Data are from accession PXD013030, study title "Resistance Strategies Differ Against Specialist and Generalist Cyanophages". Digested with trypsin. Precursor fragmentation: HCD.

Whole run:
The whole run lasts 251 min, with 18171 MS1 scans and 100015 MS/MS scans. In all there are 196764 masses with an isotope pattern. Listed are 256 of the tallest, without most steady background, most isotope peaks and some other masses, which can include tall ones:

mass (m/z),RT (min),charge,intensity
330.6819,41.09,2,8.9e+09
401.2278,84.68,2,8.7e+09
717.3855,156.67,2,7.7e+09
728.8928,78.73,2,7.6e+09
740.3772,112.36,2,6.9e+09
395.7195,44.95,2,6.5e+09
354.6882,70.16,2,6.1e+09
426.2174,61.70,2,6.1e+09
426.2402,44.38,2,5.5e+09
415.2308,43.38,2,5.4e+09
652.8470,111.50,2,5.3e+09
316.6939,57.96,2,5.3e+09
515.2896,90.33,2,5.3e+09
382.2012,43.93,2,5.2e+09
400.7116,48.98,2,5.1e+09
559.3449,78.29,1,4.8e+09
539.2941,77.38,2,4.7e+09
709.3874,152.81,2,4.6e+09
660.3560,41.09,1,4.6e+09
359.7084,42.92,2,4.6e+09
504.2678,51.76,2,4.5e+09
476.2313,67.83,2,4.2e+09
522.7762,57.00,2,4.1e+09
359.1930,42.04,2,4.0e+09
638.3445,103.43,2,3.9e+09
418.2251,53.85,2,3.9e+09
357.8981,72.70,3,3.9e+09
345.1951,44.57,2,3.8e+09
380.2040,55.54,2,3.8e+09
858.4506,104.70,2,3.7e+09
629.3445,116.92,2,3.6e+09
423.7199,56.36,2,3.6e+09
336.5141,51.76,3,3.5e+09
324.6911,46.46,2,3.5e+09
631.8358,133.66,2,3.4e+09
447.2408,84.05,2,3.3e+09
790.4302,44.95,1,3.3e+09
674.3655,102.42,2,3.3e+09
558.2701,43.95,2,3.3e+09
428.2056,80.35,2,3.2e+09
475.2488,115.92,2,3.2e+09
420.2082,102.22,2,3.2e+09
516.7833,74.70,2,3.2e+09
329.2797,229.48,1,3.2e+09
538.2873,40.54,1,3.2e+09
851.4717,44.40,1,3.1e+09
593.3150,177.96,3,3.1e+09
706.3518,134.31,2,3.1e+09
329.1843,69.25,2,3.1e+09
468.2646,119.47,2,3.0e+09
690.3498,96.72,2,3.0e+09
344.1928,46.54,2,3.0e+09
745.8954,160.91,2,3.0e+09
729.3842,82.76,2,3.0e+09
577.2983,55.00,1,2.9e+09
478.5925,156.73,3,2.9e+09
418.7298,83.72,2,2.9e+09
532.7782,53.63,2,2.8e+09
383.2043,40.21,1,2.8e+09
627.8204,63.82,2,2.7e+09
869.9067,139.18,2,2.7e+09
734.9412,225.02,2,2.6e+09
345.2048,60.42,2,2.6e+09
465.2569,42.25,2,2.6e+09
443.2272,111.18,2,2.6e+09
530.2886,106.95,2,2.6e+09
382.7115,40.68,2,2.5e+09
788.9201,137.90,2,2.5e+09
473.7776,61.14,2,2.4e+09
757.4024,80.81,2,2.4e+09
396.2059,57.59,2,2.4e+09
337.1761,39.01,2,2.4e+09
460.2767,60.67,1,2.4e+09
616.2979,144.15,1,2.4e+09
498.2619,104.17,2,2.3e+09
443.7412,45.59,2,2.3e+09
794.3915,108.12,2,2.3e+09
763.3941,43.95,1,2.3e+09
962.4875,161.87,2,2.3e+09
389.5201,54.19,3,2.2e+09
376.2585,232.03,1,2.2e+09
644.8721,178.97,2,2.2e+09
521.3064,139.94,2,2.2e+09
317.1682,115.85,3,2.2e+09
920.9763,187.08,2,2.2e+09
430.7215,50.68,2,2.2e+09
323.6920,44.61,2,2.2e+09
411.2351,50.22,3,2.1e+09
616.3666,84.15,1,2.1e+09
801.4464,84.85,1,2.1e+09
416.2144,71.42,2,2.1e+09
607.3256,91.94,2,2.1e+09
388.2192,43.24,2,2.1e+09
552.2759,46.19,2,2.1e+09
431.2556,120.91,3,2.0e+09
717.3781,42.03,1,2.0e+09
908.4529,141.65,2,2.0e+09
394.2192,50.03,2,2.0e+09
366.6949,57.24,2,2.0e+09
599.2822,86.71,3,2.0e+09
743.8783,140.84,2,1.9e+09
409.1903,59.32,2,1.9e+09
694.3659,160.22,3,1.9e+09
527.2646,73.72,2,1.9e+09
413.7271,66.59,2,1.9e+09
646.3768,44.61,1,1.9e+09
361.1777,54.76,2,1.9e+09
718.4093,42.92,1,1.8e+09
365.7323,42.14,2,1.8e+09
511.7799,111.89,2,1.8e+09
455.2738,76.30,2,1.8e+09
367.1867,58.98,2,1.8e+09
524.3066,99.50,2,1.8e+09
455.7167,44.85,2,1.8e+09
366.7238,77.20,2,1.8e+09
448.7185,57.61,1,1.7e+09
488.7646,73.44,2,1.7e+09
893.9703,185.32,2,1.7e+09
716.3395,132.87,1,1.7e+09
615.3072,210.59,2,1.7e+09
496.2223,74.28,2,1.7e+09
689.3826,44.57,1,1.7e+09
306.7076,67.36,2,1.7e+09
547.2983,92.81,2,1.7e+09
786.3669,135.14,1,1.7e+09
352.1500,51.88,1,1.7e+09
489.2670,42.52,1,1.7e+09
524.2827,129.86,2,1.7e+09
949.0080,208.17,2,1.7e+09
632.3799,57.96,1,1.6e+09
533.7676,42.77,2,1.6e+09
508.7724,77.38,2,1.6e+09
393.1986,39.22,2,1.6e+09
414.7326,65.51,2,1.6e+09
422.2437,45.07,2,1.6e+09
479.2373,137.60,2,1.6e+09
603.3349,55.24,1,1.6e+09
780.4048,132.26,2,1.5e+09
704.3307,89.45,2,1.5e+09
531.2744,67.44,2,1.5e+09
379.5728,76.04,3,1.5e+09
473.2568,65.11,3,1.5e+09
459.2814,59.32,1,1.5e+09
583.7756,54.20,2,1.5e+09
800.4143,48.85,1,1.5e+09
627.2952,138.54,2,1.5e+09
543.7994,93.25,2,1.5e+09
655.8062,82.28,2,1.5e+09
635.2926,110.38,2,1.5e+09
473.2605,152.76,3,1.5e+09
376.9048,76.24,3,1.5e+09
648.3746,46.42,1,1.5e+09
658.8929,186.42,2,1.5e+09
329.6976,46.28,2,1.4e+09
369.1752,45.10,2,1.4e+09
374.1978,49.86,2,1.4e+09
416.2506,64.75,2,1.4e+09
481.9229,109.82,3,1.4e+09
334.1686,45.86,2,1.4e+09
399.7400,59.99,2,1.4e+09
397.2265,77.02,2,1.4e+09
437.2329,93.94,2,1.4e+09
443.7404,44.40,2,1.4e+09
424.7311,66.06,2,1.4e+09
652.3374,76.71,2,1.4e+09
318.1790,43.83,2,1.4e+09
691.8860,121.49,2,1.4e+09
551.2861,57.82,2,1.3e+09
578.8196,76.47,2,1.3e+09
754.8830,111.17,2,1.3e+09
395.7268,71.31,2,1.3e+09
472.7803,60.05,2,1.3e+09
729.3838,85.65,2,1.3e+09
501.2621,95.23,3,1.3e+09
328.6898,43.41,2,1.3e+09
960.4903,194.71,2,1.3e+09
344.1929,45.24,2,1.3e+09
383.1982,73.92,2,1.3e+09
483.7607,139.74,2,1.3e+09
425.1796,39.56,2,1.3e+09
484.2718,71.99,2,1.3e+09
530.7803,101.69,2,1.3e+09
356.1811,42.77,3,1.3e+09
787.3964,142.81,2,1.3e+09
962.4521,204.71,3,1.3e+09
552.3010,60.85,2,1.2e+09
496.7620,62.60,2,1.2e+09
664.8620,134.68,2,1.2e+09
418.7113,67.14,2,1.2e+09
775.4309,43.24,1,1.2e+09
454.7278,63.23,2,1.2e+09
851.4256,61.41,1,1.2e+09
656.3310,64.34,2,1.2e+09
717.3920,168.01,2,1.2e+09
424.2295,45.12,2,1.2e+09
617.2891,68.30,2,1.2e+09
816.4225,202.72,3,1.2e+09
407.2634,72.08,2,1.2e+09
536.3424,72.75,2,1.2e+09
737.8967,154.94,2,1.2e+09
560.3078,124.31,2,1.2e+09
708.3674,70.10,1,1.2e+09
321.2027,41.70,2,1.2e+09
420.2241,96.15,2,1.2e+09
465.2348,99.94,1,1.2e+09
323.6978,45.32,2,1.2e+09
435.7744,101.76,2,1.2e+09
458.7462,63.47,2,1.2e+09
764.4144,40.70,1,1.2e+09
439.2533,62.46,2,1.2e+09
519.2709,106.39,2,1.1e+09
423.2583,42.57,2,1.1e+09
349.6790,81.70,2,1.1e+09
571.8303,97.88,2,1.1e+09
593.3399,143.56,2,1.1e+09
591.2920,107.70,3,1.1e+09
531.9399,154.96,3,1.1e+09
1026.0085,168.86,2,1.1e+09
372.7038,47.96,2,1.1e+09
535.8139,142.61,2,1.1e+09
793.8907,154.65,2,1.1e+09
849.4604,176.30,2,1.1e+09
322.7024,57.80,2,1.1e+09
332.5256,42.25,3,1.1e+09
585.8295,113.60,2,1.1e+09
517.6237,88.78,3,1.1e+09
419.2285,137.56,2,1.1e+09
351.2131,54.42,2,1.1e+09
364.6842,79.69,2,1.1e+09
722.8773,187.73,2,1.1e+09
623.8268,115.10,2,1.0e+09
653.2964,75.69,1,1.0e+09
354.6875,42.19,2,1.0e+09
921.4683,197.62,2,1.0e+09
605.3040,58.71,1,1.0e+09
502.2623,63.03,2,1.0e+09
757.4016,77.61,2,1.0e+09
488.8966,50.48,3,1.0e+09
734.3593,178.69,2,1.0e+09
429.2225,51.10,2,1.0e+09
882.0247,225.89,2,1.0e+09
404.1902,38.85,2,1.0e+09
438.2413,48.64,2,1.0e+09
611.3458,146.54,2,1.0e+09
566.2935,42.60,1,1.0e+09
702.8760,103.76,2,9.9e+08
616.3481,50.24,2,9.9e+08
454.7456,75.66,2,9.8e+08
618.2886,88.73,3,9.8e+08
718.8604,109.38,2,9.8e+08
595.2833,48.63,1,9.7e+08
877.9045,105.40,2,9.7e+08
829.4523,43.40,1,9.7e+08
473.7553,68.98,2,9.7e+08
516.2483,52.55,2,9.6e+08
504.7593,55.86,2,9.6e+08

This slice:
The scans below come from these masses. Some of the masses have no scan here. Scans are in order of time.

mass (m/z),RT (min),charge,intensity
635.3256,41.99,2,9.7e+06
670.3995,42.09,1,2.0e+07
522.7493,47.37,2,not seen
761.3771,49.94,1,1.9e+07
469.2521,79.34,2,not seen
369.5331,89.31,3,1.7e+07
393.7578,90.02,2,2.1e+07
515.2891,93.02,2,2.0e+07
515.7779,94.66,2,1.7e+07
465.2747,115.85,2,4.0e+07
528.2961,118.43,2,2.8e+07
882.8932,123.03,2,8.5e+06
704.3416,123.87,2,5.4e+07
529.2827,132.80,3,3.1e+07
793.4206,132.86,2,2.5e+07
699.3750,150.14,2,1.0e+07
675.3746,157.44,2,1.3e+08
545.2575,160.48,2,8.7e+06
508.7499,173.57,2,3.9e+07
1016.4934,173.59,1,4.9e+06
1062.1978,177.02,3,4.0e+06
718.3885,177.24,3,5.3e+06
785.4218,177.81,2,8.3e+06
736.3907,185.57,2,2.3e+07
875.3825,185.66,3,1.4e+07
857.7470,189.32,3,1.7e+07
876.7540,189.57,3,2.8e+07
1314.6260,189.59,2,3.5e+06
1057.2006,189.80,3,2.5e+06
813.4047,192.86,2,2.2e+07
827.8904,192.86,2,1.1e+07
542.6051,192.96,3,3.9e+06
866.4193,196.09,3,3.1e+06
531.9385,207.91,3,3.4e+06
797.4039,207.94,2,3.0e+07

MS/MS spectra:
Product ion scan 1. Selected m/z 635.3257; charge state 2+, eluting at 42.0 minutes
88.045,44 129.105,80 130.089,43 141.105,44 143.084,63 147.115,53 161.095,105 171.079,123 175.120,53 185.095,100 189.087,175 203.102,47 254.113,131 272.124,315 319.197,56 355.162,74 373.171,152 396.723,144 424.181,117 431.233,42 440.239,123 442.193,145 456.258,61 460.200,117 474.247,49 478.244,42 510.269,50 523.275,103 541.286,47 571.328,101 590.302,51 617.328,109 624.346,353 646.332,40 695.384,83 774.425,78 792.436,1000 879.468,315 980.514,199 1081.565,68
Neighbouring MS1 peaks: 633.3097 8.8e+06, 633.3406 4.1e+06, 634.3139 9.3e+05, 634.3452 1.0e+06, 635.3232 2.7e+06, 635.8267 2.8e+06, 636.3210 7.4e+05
Annotated peaks: 130.09 [y1-NH3] | 147.12 [y1] | 161.10 [a2] | 171.08 [b2-H2O] | 189.09 [b2] | 203.10 [internal TT] | 272.12 [b3-H2O] | 319.20 [y3] | 373.17 [b4-H2O] | 396.72 [y8²⁺] | 431.23 [y9-H2O²⁺] | 440.24 [y9²⁺] | 456.26 [y4] | 460.20 [b5-H2O] | 474.25 [internal PAPAH] | 478.24 [internal PAHTA] | 510.27 [y5-NH3] | 541.29 [y11²⁺] | 624.35 [y6] | 695.38 [y7] | 774.43 [y8-H2O] | 792.44 [y8] | 879.47 [y9] | 980.51 [y10] | 1081.57 [y11]
ID: TSTTSPAPAHTAK
Confidence: 99%

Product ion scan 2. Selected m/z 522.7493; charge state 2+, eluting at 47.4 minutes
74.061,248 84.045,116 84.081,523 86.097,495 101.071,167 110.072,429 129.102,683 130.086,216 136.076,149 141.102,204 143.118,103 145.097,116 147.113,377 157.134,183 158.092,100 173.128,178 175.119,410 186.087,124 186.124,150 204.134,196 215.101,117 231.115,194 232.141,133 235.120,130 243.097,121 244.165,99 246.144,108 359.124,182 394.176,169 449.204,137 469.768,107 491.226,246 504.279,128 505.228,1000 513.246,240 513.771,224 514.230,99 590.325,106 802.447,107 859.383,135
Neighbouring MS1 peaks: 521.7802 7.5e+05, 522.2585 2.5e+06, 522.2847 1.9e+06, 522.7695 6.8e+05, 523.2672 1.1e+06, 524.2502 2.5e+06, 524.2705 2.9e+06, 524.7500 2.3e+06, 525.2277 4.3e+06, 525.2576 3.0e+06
Annotated peaks: 84.05 [E-H2O immonium] | 86.10 [L/I immonium] | 101.07 [Q immonium] | 110.07 [H immonium] | 158.09 [a2] | 175.12 [y1] | 186.09 [b2] | 514.23 [precursor-NH3²⁺]
ID: GQSMEIHSR
Confidence: 85%

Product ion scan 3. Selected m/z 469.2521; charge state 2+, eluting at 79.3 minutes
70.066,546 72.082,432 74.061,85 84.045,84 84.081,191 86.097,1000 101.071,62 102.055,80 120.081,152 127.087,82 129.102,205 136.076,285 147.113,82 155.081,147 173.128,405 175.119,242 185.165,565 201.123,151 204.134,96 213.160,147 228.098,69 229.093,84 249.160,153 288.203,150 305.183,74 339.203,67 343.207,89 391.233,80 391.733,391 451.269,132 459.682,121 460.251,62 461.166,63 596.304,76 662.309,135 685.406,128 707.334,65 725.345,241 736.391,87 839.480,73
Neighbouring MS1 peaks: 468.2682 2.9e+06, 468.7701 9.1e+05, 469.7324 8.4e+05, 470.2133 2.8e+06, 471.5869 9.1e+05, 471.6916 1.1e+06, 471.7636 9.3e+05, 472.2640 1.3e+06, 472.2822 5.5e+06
Annotated peaks: 72.08 [V immonium] | 74.06 [T immonium] | 84.05 [E-H2O immonium] | 84.08 [K-NH3 immonium] | 86.10 [L/I immonium] | 102.06 [E immonium] | 120.08 [F immonium] | 129.10 [y1-H2O] | 147.11 [y1] | 185.17 [a2] | 204.13 [y2] | 213.16 [b2] | 305.18 [y3] | 460.25 [precursor-H2O²⁺] | 596.30 [y6] | 707.33 [y7-H2O] | 725.35 [y7]
ID: LVESFGTGK
Confidence: 85%

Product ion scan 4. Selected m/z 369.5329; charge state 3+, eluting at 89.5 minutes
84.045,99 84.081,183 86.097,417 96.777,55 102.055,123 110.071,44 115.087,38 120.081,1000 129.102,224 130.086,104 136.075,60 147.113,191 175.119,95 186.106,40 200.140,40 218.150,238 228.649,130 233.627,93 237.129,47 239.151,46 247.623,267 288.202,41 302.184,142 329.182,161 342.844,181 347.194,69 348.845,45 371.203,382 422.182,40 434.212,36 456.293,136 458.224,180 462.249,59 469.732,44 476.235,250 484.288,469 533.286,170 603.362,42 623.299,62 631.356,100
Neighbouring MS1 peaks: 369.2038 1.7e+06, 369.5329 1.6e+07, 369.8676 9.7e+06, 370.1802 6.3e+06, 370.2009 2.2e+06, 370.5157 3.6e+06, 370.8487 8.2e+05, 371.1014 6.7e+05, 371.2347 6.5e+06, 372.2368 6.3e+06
Annotated peaks: 84.05 [E-H2O immonium] | 84.08 [K-NH3 immonium] | 86.10 [L/I immonium] | 102.06 [E immonium] | 120.08 [b2-NH3²⁺] | 129.10 [y1-H2O] | 130.09 [y1-NH3] | 147.11 [y1] | 186.11 [b3²⁺] | 200.14 [y2-H2O] | 218.15 [y2] | 239.15 [b2-NH3] | 329.18 [y3-H2O] | 347.19 [y3] | 371.20 [b3] | 456.29 [a4] | 458.22 [y4-H2O] | 476.24 [y4] | 484.29 [b4] | 603.36 [a5] | 623.30 [y5] | 631.36 [b5]
ID: VRDLFEEAK
Confidence: 99%

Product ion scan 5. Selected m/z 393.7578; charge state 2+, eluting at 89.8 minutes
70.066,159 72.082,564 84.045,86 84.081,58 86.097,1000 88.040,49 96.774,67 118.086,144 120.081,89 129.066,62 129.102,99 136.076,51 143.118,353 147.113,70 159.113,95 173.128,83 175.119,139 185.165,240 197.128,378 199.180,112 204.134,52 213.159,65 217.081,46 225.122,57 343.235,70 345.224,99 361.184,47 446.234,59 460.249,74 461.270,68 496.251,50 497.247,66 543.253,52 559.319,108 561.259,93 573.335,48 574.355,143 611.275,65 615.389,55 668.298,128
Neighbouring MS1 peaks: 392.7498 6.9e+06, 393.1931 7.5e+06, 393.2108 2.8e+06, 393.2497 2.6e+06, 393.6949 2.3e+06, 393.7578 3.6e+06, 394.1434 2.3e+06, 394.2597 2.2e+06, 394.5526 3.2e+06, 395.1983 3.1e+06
Annotated peaks: 72.08 [V immonium] | 84.08 [K-NH3 immonium] | 86.10 [L/I immonium] | 129.10 [y1-H2O] | 147.11 [y1] | 185.17 [a2] | 204.13 [y2] | 213.16 [b2] | 461.27 [y5] | 574.36 [y6]
ID: LVITGVGK
Confidence: 90%

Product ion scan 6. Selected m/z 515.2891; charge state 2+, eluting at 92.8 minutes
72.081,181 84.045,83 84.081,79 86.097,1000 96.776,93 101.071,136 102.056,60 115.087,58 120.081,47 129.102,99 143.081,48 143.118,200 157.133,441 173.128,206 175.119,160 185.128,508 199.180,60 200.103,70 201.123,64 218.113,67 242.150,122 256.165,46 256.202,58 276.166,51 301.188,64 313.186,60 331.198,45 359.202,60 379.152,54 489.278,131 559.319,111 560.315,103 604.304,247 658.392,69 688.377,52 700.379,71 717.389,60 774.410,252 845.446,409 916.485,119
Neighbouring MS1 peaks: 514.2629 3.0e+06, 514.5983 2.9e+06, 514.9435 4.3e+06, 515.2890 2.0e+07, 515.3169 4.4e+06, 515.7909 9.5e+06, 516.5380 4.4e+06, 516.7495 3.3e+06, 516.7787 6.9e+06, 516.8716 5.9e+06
Annotated peaks: 72.08 [V immonium] | 86.10 [L/I immonium] | 115.09 [internal AA-CO] | 143.08 [internal AA] | 157.13 [a2] | 173.13 [internal VT-CO] | 175.12 [y1] | 185.13 [b2] | 200.10 [internal AAG] | 201.12 [internal VT] | 242.15 [internal AGL] | 256.17 [b3] | 276.17 [y2] | 313.19 [b4] | 489.28 [y4] | 604.30 [y5] | 717.39 [y6] | 774.41 [y7] | 845.45 [y8] | 916.49 [y9]
ID: LAAGLDNVTR
Confidence: 99%

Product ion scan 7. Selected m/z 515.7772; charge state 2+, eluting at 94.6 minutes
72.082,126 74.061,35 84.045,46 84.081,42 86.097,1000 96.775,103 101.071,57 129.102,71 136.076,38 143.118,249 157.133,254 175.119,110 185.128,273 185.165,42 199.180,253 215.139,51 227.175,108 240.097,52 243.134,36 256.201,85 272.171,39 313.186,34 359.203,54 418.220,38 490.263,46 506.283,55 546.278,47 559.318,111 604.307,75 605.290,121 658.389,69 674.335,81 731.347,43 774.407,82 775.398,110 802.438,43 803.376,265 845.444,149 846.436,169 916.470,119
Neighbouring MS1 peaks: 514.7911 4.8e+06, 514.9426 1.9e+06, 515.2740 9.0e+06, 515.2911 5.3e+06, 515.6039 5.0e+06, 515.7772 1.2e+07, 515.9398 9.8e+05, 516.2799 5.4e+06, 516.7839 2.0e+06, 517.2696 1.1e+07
Relative to scan 6, the neutral mass is about 0.98 Da heavier. Shared peaks include scan 6's b2, b4 and y1. Shifted by that mass: that scan's y4 to 490.26, y5 to 605.29, y7 to 775.40, y8 to 846.44.
Annotated peaks: 72.08 [V immonium] | 74.06 [T immonium] | 86.10 [L/I immonium] | 157.13 [a2] | 175.12 [y1] | 185.13 [b2] | 313.19 [b4] | 490.26 [y4] | 605.29 [y5] | 775.40 [y7] | 846.44 [y8]
ID: LAAGLDN[Deamidated]VTR
Confidence: 85%

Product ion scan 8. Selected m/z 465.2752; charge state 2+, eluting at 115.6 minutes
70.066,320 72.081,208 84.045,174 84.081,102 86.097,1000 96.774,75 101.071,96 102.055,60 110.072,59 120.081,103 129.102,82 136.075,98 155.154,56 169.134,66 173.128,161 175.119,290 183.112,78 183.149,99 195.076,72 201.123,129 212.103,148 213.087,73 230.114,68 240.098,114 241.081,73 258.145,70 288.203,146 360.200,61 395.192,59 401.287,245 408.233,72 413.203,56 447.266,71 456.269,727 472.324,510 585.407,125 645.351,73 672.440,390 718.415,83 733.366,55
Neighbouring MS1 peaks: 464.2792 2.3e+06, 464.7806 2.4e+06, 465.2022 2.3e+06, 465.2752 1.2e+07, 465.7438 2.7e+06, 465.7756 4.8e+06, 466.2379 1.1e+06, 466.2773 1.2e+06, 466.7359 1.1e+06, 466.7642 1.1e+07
Annotated peaks: 84.05 [E-H2O immonium] | 86.10 [L/I immonium] | 101.07 [a1] | 102.06 [E immonium] | 173.13 [internal SL-CO] | 175.12 [y1] | 183.11 [internal SL-H2O] | 201.12 [internal SL] | 230.11 [a2] | 240.10 [b2-H2O] | 241.08 [b2-NH3] | 288.20 [y2] | 401.29 [y3] | 456.27 [precursor-H2O²⁺] | 472.32 [y4] | 585.41 [y5] | 672.44 [y6]
ID: QESLALLR
Confidence: 99%

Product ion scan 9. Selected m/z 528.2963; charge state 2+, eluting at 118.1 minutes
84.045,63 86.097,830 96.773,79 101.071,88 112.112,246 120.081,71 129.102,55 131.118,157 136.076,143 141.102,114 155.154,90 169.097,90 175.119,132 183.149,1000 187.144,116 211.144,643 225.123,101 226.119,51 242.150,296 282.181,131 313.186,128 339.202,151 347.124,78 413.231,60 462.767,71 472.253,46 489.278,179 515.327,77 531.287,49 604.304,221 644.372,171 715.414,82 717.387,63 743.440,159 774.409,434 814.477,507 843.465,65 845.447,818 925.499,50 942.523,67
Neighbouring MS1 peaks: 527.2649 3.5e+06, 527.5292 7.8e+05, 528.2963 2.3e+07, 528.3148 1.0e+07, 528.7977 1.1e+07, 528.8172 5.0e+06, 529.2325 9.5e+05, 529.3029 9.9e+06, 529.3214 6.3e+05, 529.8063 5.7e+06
Compared with scan 6, the neutral mass is about 26.01 Da heavier. Recurring here: that scan's y1, y4, y5, y6, y7 and y8. Moved by the same mass: that scan's b2 to 211.14, b3 to 282.18, b4 to 339.20.
Annotated peaks: 86.10 [L/I immonium] | 112.11 [a1] | 175.12 [y1] | 183.15 [a2] | 211.14 [b2] | 242.15 [internal AGL] | 282.18 [b3] | 313.19 [internal AAGL] | 339.20 [b4] | 472.25 [y4-NH3] | 489.28 [y4] | 604.30 [y5] | 717.39 [y6] | 774.41 [y7] | 845.45 [y8]
ID: [Delta:H(2)C(2)]-LAAGLDNVTR
Confidence: 85%

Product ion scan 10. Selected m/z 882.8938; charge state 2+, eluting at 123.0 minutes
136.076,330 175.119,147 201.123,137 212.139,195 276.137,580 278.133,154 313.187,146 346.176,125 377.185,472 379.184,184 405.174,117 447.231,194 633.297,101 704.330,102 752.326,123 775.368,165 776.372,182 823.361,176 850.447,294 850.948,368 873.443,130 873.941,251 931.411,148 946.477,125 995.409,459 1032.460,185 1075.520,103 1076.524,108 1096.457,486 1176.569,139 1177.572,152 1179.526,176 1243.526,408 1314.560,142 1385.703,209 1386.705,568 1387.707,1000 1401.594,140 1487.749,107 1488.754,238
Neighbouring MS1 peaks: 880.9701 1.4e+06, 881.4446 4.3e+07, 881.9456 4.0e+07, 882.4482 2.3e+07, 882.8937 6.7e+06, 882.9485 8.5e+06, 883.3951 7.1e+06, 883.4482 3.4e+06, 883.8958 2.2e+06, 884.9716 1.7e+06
Annotated peaks: 136.08 [Y immonium] | 175.12 [y1] | 201.12 [b2] | 346.18 [b3-H2O] | 377.19 [internal AFTG] | 752.33 [y6] | 823.36 [y7] | 931.41 [y9-CH4SO] | 995.41 [y9] | 1032.46 [y10-CH4SO] | 1096.46 [y10] | 1179.53 [y11-CH4SO] | 1243.53 [y11] | 1314.56 [y12] | 1401.59 [y13]
ID: VTYSAFTGDASVM[Oxidation]EDR
Confidence: 99%

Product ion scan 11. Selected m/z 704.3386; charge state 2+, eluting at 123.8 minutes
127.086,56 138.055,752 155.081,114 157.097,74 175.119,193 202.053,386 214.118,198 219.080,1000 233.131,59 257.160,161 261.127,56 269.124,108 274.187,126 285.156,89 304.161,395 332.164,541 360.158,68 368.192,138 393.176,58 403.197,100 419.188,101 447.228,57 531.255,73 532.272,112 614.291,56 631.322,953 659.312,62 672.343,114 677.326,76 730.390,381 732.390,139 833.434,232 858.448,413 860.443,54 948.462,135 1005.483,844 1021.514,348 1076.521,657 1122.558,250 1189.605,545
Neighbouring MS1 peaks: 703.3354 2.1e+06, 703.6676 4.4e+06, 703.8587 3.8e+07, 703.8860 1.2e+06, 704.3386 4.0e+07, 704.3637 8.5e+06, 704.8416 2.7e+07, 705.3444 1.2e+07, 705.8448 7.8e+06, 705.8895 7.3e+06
Annotated peaks: 155.08 [b2-CH4SO] | 175.12 [y1] | 219.08 [b2] | 233.13 [internal M[Oxidation]L-CO] | 261.13 [internal M[Oxidation]L] | 304.16 [y2] | 332.16 [b3] | 403.20 [b4] | 419.19 [y3] | 532.27 [y4] | 672.34 [precursor-CH4SO²⁺] | 732.39 [y6] | 833.43 [y7] | 948.46 [y8] | 1005.48 [y9] | 1076.52 [y10] | 1189.61 [y11]
ID: AM[Oxidation]LAGDTSILDER
Confidence: 90%

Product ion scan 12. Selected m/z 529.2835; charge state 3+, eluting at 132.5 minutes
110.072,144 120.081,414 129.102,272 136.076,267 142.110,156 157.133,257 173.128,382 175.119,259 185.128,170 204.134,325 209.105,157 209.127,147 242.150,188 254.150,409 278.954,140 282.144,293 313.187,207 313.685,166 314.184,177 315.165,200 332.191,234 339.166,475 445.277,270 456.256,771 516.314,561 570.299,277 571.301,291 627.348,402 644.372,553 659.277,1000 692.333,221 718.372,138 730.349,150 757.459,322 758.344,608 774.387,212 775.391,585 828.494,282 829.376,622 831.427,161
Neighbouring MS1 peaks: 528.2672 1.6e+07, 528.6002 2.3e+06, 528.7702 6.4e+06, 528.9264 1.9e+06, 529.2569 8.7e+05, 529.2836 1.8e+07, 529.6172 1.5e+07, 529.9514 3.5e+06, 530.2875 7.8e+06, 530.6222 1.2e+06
Annotated peaks: 110.07 [H immonium] | 129.10 [y1-H2O] | 136.08 [Y immonium] | 157.13 [internal AL-CO] | 185.13 [internal AL] | 204.13 [y2] | 209.11 [b2] | 242.15 [internal LQ] | 313.19 [internal ALQ] | 314.18 [y3-H2O] | 315.17 [y3-NH3] | 332.19 [y3] | 445.28 [y4] | 516.31 [y5] | 627.35 [y6-NH3] | 644.37 [y6] | 659.28 [b6] | 730.35 [a7] | 757.46 [y7] | 758.34 [b7] | 828.49 [y8] | 829.38 [b8]
ID: HAETYGVALQALQGK
Confidence: 99%

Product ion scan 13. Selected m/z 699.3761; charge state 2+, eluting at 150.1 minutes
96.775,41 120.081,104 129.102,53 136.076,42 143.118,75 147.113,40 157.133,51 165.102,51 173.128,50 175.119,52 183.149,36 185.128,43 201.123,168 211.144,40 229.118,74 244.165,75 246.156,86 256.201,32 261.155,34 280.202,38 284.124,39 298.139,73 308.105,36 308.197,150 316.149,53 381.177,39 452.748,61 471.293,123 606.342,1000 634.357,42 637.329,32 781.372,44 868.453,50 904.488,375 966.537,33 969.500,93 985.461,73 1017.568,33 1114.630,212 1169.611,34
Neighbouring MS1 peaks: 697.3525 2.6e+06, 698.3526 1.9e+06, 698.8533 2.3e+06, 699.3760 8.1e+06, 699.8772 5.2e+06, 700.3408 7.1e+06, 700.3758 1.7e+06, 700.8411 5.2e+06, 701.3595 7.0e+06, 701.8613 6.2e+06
Annotated peaks: 136.08 [Y immonium] | 175.12 [y1] | 183.15 [internal PL-CO] | 201.12 [internal VE-CO] | 211.14 [internal PL] | 229.12 [internal VE] | 246.16 [y2] | 284.12 [b3] | 308.20 [internal PPL] | 381.18 [b4] | 452.75 [y8²⁺] | 606.34 [y11²⁺] | 637.33 [y5] | 904.49 [y8] | 1017.57 [y9] | 1114.63 [y10]
ID: DAPPLPAVYVEAR
Confidence: 99%

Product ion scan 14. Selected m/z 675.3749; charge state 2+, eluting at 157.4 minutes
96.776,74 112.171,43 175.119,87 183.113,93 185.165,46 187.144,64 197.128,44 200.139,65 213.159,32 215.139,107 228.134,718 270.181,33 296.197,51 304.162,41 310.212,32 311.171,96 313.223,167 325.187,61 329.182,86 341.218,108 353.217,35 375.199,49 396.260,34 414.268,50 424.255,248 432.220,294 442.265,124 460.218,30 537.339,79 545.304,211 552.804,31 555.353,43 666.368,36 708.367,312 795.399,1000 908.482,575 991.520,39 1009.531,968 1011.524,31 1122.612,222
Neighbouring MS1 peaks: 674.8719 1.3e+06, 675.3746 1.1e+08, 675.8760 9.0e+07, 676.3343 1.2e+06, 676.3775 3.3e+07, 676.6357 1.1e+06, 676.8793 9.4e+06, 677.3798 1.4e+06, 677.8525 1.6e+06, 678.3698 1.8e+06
Annotated peaks: 175.12 [y1] | 185.17 [internal VI-CO] | 187.14 [internal IT-CO] | 197.13 [internal IT-H2O] | 200.14 [a3] | 213.16 [internal VI] | 215.14 [internal IT] | 228.13 [b3] | 270.18 [internal GVI] | 304.16 [y2] | 313.22 [a4] | 341.22 [b4] | 375.20 [y3] | 414.27 [a5] | 424.26 [b5-H2O] | 432.22 [y4] | 442.27 [b5] | 537.34 [b6-H2O] | 545.30 [y5] | 552.80 [y10-H2O²⁺] | 555.35 [b6] | 666.37 [precursor-H2O²⁺] | 708.37 [y6] | 795.40 [y7] | 908.48 [y8] | 991.52 [y9-H2O] | 1009.53 [y9] | 1122.61 [y10]
ID: AGVITLSYLGAER
Confidence: 99%

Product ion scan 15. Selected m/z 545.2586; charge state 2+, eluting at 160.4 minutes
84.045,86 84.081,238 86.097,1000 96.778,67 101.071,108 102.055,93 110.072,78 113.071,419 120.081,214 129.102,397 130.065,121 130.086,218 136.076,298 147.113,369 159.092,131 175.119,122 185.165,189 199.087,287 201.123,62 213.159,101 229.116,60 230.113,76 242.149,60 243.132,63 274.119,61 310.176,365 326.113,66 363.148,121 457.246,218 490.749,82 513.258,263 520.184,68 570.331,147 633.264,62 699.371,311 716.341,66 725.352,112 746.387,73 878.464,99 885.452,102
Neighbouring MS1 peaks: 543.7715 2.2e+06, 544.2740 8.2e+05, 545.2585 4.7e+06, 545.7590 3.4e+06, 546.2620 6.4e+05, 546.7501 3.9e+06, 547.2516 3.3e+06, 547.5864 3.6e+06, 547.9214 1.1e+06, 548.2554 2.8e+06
Annotated peaks: 84.05 [E-H2O immonium] | 84.08 [K-NH3 immonium] | 86.10 [L/I immonium] | 102.06 [E immonium] | 120.08 [F immonium] | 129.10 [y1-H2O] | 130.09 [y1-NH3] | 136.08 [Y immonium] | 147.11 [y1] | 159.09 [W immonium] | 243.13 [internal EI] | 310.18 [y2] | 363.15 [a2] | 457.25 [y3] | 513.26 [precursor-CH4SO²⁺] | 520.18 [b3] | 570.33 [y4] | 633.26 [b4] | 699.37 [y5] | 716.34 [b5-CH4SO] | 885.45 [y6]
ID: [Carbamidomethyl]-M[Oxidation]WEIFYK
Confidence: 90%

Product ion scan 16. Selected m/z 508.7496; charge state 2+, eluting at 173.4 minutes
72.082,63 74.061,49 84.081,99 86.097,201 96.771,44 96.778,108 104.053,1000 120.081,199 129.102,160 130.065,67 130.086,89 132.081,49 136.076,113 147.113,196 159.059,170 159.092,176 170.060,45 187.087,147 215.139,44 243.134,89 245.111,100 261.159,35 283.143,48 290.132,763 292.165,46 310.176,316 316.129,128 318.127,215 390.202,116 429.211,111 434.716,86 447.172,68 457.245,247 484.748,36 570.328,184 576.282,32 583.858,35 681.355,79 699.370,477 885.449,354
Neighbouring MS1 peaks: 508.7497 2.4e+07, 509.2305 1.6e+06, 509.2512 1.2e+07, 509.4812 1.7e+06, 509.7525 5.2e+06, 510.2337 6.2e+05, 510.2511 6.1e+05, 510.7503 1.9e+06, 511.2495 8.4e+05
Compared with scan 15, the neutral mass is about 73.02 Da lighter. The peaks in common include that scan's y1, y2, y3, y4, y5 and y6. Moved by the same mass: scan 15's b3 to 447.17.
Annotated peaks: 84.08 [K-NH3 immonium] | 86.10 [L/I immonium] | 104.05 [M immonium] | 120.08 [F immonium] | 129.10 [y1-H2O] | 130.09 [y1-NH3] | 136.08 [Y immonium] | 147.11 [y1] | 159.09 [W immonium] | 215.14 [internal EI-CO] | 243.13 [internal EI] | 261.16 [internal IF] | 290.13 [a2] | 292.17 [y2-H2O] | 310.18 [y2] | 316.13 [internal WE] | 318.13 [b2] | 390.20 [internal EIF] | 429.21 [internal WEI] | 434.72 [y6-NH3²⁺] | 447.17 [b3] | 457.25 [y3] | 570.33 [y4] | 576.28 [internal WEIF] | 681.36 [y5-H2O] | 699.37 [y5] | 885.45 [y6]
ID: MWEIFYK
Confidence: 99%

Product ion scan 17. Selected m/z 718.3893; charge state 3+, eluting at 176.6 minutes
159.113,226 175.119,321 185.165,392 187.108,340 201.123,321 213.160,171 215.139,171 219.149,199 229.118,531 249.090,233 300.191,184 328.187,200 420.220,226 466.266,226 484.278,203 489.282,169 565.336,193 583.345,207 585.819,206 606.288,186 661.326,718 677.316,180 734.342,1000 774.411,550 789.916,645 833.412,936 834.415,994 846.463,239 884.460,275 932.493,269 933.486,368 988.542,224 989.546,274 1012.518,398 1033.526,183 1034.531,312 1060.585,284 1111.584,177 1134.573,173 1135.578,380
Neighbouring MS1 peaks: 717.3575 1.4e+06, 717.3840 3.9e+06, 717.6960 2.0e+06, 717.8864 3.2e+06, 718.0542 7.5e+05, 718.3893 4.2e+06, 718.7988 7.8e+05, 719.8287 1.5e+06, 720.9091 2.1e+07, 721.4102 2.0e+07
Annotated peaks: 175.12 [y1] | 185.17 [a2] | 213.16 [b2] | 789.92 [y14²⁺] | 846.46 [y15²⁺] | 884.46 [y8] | 1012.52 [y9] | 1111.58 [y10]
ID: VITM[Oxidation]LPEQLVQSSGDHLLR isolated at M+1
Confidence: 90%

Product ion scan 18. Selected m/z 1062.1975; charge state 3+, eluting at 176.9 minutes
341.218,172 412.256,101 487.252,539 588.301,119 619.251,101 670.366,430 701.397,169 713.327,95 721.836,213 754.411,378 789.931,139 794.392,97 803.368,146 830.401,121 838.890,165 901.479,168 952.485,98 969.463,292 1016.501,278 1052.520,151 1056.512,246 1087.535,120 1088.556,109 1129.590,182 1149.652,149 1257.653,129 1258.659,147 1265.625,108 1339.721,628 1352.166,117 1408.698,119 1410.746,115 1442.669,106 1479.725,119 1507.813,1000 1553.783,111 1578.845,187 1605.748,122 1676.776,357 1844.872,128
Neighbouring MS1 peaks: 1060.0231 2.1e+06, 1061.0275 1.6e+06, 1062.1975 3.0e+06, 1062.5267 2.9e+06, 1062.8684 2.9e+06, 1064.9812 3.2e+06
Annotated peaks: 670.37 [y12²⁺] | 701.40 [y6] | 713.33 [b15-NH3²⁺] | 721.84 [b15²⁺] | 754.41 [y14²⁺] | 789.93 [y15²⁺] | 803.37 [b16²⁺] | 838.89 [b17²⁺] | 901.48 [y8] | 952.49 [b9] | 1016.50 [y9] | 1129.59 [y10] | 1339.72 [y12] | 1410.75 [y13] | 1442.67 [b15] | 1507.81 [y14] | 1578.85 [y15] | 1605.75 [b16] | 1676.78 [b17] | 1844.87 [b19]
ID: LLEGDRGPNTGGM[Oxidation]GAYAPAPLLDAEGLEQVR isolated at M+1
Confidence: 90%

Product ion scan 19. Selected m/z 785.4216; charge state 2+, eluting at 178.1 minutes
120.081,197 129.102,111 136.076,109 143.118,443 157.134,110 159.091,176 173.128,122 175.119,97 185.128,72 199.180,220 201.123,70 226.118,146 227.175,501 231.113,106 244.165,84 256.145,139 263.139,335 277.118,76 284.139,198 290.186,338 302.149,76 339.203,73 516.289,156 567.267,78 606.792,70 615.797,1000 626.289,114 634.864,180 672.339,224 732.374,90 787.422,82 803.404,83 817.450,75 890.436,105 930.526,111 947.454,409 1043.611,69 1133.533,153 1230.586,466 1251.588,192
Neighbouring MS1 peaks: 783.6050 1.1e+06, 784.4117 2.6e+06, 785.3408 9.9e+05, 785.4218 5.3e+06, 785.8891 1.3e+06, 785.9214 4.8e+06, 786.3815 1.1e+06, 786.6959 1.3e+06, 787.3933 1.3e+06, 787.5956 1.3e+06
Annotated peaks: 159.09 [W immonium] | 175.12 [y1] | 199.18 [a2] | 227.18 [b2] | 256.15 [internal PW-CO] | 284.14 [internal PW] | 516.29 [y5] | 567.27 [y11²⁺] | 606.79 [y12-H2O²⁺] | 615.80 [y12²⁺] | 672.34 [y13²⁺] | 803.40 [y8] | 890.44 [y9] | 947.45 [y10] | 1133.53 [y11] | 1230.59 [y12]
ID: LLLPWGSATDGVGQR
Confidence: 99%

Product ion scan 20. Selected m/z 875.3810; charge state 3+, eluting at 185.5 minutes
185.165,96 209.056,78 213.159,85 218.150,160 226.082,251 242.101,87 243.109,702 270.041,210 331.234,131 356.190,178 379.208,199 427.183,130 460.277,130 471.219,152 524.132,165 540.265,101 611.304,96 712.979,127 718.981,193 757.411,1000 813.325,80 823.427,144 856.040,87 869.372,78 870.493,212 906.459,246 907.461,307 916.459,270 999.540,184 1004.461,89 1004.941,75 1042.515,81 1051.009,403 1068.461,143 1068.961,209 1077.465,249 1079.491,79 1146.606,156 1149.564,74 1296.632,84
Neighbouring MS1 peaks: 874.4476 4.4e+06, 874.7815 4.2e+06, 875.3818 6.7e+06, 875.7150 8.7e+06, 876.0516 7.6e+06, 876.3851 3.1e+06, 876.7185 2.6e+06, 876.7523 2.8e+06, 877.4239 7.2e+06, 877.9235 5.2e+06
Annotated peaks: 218.15 [y2] | 226.08 [b2-NH3] | 243.11 [b2] | 331.23 [y3] | 356.19 [b3] | 379.21 [y7²⁺] | 427.18 [internal PAEE] | 460.28 [y4] | 524.13 [b4] | 540.27 [internal PAEEL] | 611.30 [internal PAEELA] | 757.41 [y7] | 823.43 [y14²⁺] | 869.37 [precursor-H2O³⁺] | 870.49 [y8] | 907.46 [y16-H2O²⁺] | 916.46 [y16²⁺] | 999.54 [y9] | 1051.01 [y19²⁺] | 1146.61 [y10]
ID: NQIDPGDGEDRDLFELPAEELAK with an iron(III) ion in place of three protons (+52.911 Da); the site is not settled
Confidence: 90%

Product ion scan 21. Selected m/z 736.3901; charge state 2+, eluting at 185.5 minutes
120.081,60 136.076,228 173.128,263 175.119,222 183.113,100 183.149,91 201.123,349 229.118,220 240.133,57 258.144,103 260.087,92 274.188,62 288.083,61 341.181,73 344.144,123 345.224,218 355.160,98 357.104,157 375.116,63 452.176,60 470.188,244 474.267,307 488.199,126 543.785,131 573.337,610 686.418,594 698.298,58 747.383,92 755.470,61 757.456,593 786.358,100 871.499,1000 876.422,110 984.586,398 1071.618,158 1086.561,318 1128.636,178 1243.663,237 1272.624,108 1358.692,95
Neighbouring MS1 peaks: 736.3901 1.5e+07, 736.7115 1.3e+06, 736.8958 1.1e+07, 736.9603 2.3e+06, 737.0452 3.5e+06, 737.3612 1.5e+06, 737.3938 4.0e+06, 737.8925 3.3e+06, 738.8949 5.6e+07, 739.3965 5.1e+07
Annotated peaks: 175.12 [y1] | 201.12 [a2] | 229.12 [b2] | 240.13 [internal GSL-H2O] | 258.14 [internal GSL] | 260.09 [internal DGS] | 274.19 [y2] | 288.08 [internal DDG] | 344.14 [b3] | 345.22 [y3] | 375.12 [internal DDGS] | 470.19 [b5-H2O] | 474.27 [y4] | 488.20 [b5] | 573.34 [y5] | 686.42 [y6] | 698.30 [b7-NH3] | 757.46 [y7] | 786.36 [b8] | 871.50 [y8] | 984.59 [y9] | 1071.62 [y10] | 1128.64 [y11] | 1243.66 [y12] | 1358.69 [y13]
ID: LDDGSLNAIVEAVR
Confidence: 99%

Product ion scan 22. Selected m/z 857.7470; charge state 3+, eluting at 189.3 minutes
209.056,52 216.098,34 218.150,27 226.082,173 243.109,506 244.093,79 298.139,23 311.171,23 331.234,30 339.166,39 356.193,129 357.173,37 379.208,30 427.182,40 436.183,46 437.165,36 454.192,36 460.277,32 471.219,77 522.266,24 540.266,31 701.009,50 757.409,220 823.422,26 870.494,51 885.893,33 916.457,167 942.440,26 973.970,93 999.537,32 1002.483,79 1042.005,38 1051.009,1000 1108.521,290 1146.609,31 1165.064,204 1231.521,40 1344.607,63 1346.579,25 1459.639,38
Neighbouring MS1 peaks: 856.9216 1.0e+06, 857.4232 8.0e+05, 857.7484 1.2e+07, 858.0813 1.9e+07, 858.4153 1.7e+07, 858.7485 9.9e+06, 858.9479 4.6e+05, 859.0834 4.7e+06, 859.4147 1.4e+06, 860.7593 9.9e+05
Compared with scan 20, this peptide measures about 52.90 Da lighter. Shared peaks include that scan's y7, y7²⁺, y8, y9, y10, y14²⁺, y16²⁺ and y19²⁺. Shifted by that mass: that scan's b4 to 471.22.
Annotated peaks: 218.15 [y2] | 226.08 [b2-NH3] | 243.11 [b2] | 298.14 [internal PAE] | 331.23 [y3] | 339.17 [b3-NH3] | 356.19 [b3] | 379.21 [y7²⁺] | 427.18 [internal PAEE] | 454.19 [b4-NH3] | 460.28 [y4] | 471.22 [b4] | 540.27 [internal PAEEL] | 757.41 [y7] | 823.42 [y14²⁺] | 870.49 [y8] | 916.46 [y16²⁺] | 973.97 [y17²⁺] | 999.54 [y9] | 1002.48 [y18²⁺] | 1042.01 [y19-H2O²⁺] | 1051.01 [y19²⁺] | 1108.52 [y20²⁺] | 1146.61 [y10] | 1165.06 [y21²⁺]
ID: NQIDPGDGEDRDLFELPAEELAK
Confidence: 99%

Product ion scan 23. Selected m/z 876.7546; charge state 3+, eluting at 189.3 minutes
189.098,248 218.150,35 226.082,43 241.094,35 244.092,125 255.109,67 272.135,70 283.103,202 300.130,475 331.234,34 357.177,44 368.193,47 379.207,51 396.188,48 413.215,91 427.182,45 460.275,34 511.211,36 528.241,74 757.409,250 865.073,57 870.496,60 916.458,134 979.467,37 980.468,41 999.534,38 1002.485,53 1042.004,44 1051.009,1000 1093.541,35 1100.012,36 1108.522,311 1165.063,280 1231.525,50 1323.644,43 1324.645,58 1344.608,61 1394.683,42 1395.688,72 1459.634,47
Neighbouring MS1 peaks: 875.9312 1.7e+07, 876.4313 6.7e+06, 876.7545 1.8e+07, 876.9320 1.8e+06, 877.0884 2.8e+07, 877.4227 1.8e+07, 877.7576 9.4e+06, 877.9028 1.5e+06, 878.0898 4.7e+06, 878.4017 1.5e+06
Annotated peaks: 218.15 [y2] | 272.14 [a2] | 283.10 [b2-NH3] | 300.13 [b2] | 331.23 [y3] | 357.18 [internal QID] | 379.21 [y7²⁺] | 396.19 [b3-NH3] | 413.22 [b3] | 427.18 [internal PAEE] | 460.28 [y4] | 511.21 [b4-NH3] | 528.24 [b4] | 757.41 [y7] | 870.50 [y8] | 916.46 [y16²⁺] | 999.53 [y9] | 1002.49 [y18²⁺] | 1042.00 [y19-H2O²⁺] | 1051.01 [y19²⁺] | 1100.01 [y20-NH3²⁺] | 1108.52 [y20²⁺] | 1165.06 [y21²⁺]
ID: [Carbamidomethyl]-NQIDPGDGEDRDLFELPAEELAK
Confidence: 35%

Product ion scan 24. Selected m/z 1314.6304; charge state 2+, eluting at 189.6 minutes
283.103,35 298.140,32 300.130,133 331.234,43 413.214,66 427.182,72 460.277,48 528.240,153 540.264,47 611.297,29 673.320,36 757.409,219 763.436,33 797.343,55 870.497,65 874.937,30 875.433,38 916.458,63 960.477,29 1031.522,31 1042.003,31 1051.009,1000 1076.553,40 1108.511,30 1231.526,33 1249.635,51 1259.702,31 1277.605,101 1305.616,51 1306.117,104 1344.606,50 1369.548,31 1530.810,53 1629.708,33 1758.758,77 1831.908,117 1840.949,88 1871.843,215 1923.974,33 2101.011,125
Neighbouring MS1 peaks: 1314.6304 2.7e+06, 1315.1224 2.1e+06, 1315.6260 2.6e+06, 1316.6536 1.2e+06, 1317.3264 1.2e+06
Compared with scan 22, the neutral mass is about 57.03 Da heavier. Shared peaks include scan 22's y3, y4, y7, y8, y16²⁺, y19²⁺ and y20²⁺. Shifted by that mass: scan 22's b2 to 300.13, b3 to 413.21, b4 to 528.24.
Annotated peaks: 283.10 [b2-NH3] | 298.14 [internal PAE] | 300.13 [b2] | 331.23 [y3] | 413.21 [b3] | 427.18 [internal PAEE] | 460.28 [y4] | 528.24 [b4] | 540.26 [internal PAEEL] | 757.41 [y7] | 797.34 [b7] | 870.50 [y8] | 916.46 [y16²⁺] | 1042.00 [y19-H2O²⁺] | 1051.01 [y19²⁺] | 1108.51 [y20²⁺] | 1305.62 [precursor-H2O²⁺] | 1306.12 [precursor-NH3²⁺] | 1530.81 [y13] | 1629.71 [b14] | 1758.76 [b15] | 1831.91 [y16] | 1871.84 [b16] | 2101.01 [y19]
ID: [Carbamidomethyl]-NQIDPGDGEDRDLFELPAEELAK
Confidence: 70%

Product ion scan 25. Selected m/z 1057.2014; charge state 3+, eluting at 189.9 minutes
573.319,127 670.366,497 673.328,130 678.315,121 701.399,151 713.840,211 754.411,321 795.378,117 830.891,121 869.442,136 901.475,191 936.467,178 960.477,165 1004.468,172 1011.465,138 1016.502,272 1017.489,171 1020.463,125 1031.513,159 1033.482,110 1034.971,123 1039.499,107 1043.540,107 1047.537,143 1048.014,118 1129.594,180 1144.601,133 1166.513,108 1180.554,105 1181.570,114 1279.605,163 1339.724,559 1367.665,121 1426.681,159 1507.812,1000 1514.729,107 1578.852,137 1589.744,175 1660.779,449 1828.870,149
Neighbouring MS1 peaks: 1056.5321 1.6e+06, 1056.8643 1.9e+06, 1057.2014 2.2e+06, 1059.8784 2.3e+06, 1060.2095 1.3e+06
Annotated peaks: 670.37 [y12²⁺] | 678.32 [b14²⁺] | 701.40 [y6] | 713.84 [b15²⁺] | 754.41 [y14²⁺] | 795.38 [b16²⁺] | 830.89 [b17²⁺] | 901.48 [y8] | 1016.50 [y9] | 1129.59 [y10] | 1339.72 [y12] | 1426.68 [b15] | 1507.81 [y14] | 1578.85 [y15] | 1589.74 [b16] | 1660.78 [b17] | 1828.87 [b19]
ID: LLEGDRGPNTGGMGAYAPAPLLDAEGLEQVR isolated at M+2
Confidence: 90%

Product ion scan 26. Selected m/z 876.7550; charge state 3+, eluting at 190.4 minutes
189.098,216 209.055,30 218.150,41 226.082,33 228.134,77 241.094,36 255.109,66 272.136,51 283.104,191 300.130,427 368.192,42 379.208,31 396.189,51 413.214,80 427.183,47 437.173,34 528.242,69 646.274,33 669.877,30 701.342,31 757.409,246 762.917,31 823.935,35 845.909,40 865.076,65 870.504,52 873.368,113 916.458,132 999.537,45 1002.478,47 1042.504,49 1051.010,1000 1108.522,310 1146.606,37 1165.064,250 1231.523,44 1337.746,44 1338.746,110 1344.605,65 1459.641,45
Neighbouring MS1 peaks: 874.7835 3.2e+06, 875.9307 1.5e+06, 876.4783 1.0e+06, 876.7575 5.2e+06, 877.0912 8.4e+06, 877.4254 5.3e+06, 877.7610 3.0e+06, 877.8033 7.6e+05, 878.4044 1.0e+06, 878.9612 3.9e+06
Annotated peaks: 218.15 [y2] | 272.14 [a2] | 283.10 [b2-NH3] | 300.13 [b2] | 379.21 [y7²⁺] | 396.19 [b3-NH3] | 413.21 [b3] | 427.18 [internal PAEE] | 528.24 [b4] | 757.41 [y7] | 916.46 [y16²⁺] | 999.54 [y9] | 1002.48 [y18²⁺] | 1042.50 [y19-NH3²⁺] | 1051.01 [y19²⁺] | 1108.52 [y20²⁺] | 1146.61 [y10] | 1165.06 [y21²⁺]
ID: [Carbamidomethyl]-NQIDPGDGEDRDLFELPAEELAK
Confidence: 25%

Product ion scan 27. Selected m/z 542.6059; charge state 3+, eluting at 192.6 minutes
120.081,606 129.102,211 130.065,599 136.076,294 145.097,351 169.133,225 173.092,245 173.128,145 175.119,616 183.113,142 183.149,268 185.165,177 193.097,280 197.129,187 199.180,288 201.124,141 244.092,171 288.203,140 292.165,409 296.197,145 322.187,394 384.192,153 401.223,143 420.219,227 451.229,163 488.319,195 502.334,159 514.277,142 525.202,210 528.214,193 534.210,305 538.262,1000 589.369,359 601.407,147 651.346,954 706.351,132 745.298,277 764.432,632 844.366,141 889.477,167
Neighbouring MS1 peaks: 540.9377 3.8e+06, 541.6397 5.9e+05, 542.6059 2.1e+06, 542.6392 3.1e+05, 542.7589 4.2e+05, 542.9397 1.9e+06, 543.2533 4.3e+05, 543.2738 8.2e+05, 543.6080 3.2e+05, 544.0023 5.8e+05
Annotated peaks: 120.08 [F immonium] | 145.10 [a2] | 173.09 [b2] | 173.13 [internal TV-CO] | 175.12 [y1] | 183.11 [internal TV-H2O] | 201.12 [internal TV] | 322.19 [y2] | 451.23 [y3] | 538.26 [y4] | 651.35 [y5] | 745.30 [b8-H2O] | 764.43 [y6] | 844.37 [b9-H2O]
ID: TASSDEATVLLSEFR
Confidence: 99%

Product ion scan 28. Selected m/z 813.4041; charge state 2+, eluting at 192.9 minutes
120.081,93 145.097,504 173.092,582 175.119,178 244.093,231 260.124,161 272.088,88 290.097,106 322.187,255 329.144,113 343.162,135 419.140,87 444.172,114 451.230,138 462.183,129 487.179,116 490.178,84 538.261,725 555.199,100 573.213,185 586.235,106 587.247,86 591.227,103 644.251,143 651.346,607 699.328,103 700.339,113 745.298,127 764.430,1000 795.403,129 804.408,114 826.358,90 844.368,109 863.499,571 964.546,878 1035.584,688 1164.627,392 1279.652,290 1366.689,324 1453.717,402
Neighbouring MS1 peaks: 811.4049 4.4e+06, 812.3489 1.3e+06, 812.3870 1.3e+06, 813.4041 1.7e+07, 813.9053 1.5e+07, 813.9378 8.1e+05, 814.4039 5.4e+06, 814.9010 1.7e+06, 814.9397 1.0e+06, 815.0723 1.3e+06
The same neutral mass as scan 27, at another charge and at about the same time. Shared peaks include scan 27's b2, y1, y2, y3, y4, y5 and y6.
Annotated peaks: 120.08 [F immonium] | 145.10 [a2] | 173.09 [b2] | 175.12 [y1] | 260.12 [b3] | 272.09 [internal SSD-H2O] | 290.10 [internal SSD] | 322.19 [y2] | 329.14 [b4-H2O] | 419.14 [internal SSDE] | 444.17 [b5-H2O] | 451.23 [y3] | 462.18 [b5] | 538.26 [y4] | 573.21 [b6-H2O] | 591.23 [b6] | 644.25 [b7-H2O] | 651.35 [y5] | 745.30 [b8-H2O] | 764.43 [y6] | 844.37 [b9-H2O] | 863.50 [y7] | 964.55 [y8] | 1035.58 [y9] | 1164.63 [y10] | 1279.65 [y11] | 1366.69 [y12] | 1453.72 [y13]
ID: TASSDEATVLLSEFR
Confidence: 99%

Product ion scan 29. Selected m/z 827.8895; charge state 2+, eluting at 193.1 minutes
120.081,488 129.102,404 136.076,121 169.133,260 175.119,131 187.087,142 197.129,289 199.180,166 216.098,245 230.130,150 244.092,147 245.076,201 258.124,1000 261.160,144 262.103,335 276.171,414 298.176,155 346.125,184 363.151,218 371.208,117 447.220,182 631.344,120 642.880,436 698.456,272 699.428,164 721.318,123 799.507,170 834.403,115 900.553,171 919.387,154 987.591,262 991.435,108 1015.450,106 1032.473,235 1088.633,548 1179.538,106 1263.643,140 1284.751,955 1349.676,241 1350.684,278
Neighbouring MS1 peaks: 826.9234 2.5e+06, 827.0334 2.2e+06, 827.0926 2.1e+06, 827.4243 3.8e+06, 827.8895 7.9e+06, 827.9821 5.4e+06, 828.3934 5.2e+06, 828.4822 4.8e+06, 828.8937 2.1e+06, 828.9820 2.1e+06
Annotated peaks: 120.08 [F immonium] | 216.10 [a3] | 244.09 [b3] | 245.08 [y2-NH3] | 262.10 [y2] | 346.13 [y3-NH3] | 363.15 [y3] | 919.39 [b10] | 1015.45 [b11-NH3] | 1032.47 [b11] | 1179.54 [b12]
ID: AGDFNANSAAIFLTNE
Confidence: 90%

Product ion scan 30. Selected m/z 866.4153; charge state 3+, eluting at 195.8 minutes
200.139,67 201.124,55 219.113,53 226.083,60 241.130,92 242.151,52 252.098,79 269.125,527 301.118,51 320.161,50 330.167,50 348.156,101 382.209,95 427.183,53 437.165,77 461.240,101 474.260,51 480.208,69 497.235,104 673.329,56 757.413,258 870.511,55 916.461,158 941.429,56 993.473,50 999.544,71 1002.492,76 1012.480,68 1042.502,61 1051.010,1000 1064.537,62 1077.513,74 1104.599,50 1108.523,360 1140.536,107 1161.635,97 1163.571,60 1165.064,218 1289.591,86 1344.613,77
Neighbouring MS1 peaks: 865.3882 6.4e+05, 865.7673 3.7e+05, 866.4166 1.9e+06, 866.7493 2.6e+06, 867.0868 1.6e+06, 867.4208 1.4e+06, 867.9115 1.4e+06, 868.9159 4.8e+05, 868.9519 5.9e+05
Annotated peaks: 200.14 [y2-H2O] | 201.12 [y2-NH3] | 241.13 [a2] | 242.15 [internal QI] | 252.10 [b2-NH3] | 269.13 [b2] | 382.21 [b3] | 427.18 [internal PAEE] | 480.21 [b4-NH3] | 497.24 [b4] | 757.41 [y7] | 916.46 [y16²⁺] | 993.47 [y18-H2O²⁺] | 999.54 [y9] | 1002.49 [y18²⁺] | 1042.50 [y19-NH3²⁺] | 1051.01 [y19²⁺] | 1108.52 [y20²⁺] | 1165.06 [y21²⁺]
ID: [Delta:H(2)C(2)]-NQIDPGDGEDRDLFELPAEELAK
Confidence: 25%

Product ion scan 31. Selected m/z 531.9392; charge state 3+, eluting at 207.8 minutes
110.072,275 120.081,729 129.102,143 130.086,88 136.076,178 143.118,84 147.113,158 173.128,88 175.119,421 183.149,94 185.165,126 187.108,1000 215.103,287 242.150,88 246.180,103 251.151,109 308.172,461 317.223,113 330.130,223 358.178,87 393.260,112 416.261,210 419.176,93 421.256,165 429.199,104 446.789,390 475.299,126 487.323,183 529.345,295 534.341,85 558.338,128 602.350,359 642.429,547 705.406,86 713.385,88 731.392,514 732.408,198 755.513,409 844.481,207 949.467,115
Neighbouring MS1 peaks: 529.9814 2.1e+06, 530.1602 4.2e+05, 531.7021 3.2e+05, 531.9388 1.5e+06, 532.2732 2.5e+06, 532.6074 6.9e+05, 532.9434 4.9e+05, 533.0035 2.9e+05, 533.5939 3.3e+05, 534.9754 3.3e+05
Annotated peaks: 120.08 [F immonium] | 129.10 [y1-H2O] | 130.09 [y1-NH3] | 147.11 [y1] | 187.11 [a2] | 215.10 [b2] | 242.15 [internal GLA] | 246.18 [y2] | 330.13 [b3] | 429.20 [b4] | 487.32 [y5] | 602.35 [y6] | 713.39 [y7-H2O] | 731.39 [y7] | 844.48 [y8]
ID: DVDVSSFLEDGLAVK
Confidence: 99%

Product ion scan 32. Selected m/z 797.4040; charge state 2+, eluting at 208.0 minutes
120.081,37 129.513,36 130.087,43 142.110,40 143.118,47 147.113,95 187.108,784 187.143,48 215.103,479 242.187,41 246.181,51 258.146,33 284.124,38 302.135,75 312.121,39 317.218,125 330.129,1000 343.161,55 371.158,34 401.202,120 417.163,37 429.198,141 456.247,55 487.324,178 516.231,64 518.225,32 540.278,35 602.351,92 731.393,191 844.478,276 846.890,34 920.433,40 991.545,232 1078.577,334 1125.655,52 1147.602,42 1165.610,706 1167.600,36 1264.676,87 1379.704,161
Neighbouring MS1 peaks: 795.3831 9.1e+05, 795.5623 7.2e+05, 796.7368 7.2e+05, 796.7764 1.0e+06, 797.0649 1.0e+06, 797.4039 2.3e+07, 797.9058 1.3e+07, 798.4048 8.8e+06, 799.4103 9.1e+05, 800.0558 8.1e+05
Same neutral mass as scan 31, at another charge and at about the same time. Recurring here: scan 31's b3, b4, y1, y2, y5, y6, y7 and y8.
Annotated peaks: 120.08 [F immonium] | 130.09 [y1-NH3] | 147.11 [y1] | 187.11 [a2] | 215.10 [b2] | 246.18 [y2] | 302.14 [a3] | 312.12 [b3-H2O] | 317.22 [y3] | 330.13 [b3] | 401.20 [a4] | 429.20 [b4] | 487.32 [y5] | 516.23 [b5] | 602.35 [y6] | 731.39 [y7] | 844.48 [y8] | 991.55 [y9] | 1078.58 [y10] | 1147.60 [y11-H2O] | 1165.61 [y11] | 1264.68 [y12] | 1379.70 [y13]
ID: DVDVSSFLEDGLAVK
Confidence: 99%

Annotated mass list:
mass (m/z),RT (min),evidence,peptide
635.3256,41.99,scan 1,TSTTSPAPAHTAK
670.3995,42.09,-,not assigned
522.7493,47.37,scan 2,GQSMEIHSR
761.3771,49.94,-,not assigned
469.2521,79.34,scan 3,LVESFGTGK
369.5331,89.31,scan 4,VRDLFEEAK
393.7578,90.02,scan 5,LVITGVGK
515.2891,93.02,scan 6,LAAGLDNVTR
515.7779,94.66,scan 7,LAAGLDN[Deamidated]VTR
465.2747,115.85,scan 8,QESLALLR
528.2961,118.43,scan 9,[Delta:H(2)C(2)]-LAAGLDNVTR
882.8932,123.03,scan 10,VTYSAFTGDASVM[Oxidation]EDR
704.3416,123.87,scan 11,AM[Oxidation]LAGDTSILDER
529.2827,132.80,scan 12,HAETYGVALQALQGK
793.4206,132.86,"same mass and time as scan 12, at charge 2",HAETYGVALQALQGK
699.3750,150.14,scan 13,DAPPLPAVYVEAR
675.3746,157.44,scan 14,AGVITLSYLGAER
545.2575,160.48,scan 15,[Carbamidomethyl]-M[Oxidation]WEIFYK
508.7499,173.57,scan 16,MWEIFYK
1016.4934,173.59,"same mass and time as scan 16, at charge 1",MWEIFYK
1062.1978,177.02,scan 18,LLEGDRGPNTGGM[Oxidation]GAYAPAPLLDAEGLEQVR isolated at M+1
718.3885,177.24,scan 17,VITM[Oxidation]LPEQLVQSSGDHLLR isolated at M+1
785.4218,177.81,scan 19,LLLPWGSATDGVGQR
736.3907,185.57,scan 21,LDDGSLNAIVEAVR
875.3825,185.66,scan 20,NQIDPGDGEDRDLFELPAEELAK + an iron(III) ion in place of three protons (+52.911 Da) (site open)
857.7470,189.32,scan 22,NQIDPGDGEDRDLFELPAEELAK
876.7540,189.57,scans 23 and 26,[Carbamidomethyl]-NQIDPGDGEDRDLFELPAEELAK (only a guess)
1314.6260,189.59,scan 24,[Carbamidomethyl]-NQIDPGDGEDRDLFELPAEELAK (uncertain)
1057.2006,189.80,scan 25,LLEGDRGPNTGGMGAYAPAPLLDAEGLEQVR isolated at M+2
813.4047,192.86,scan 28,TASSDEATVLLSEFR
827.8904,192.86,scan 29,AGDFNANSAAIFLTNE
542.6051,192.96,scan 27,TASSDEATVLLSEFR
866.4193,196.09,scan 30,[Delta:H(2)C(2)]-NQIDPGDGEDRDLFELPAEELAK (only a guess)
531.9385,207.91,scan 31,DVDVSSFLEDGLAVK
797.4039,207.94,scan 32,DVDVSSFLEDGLAVK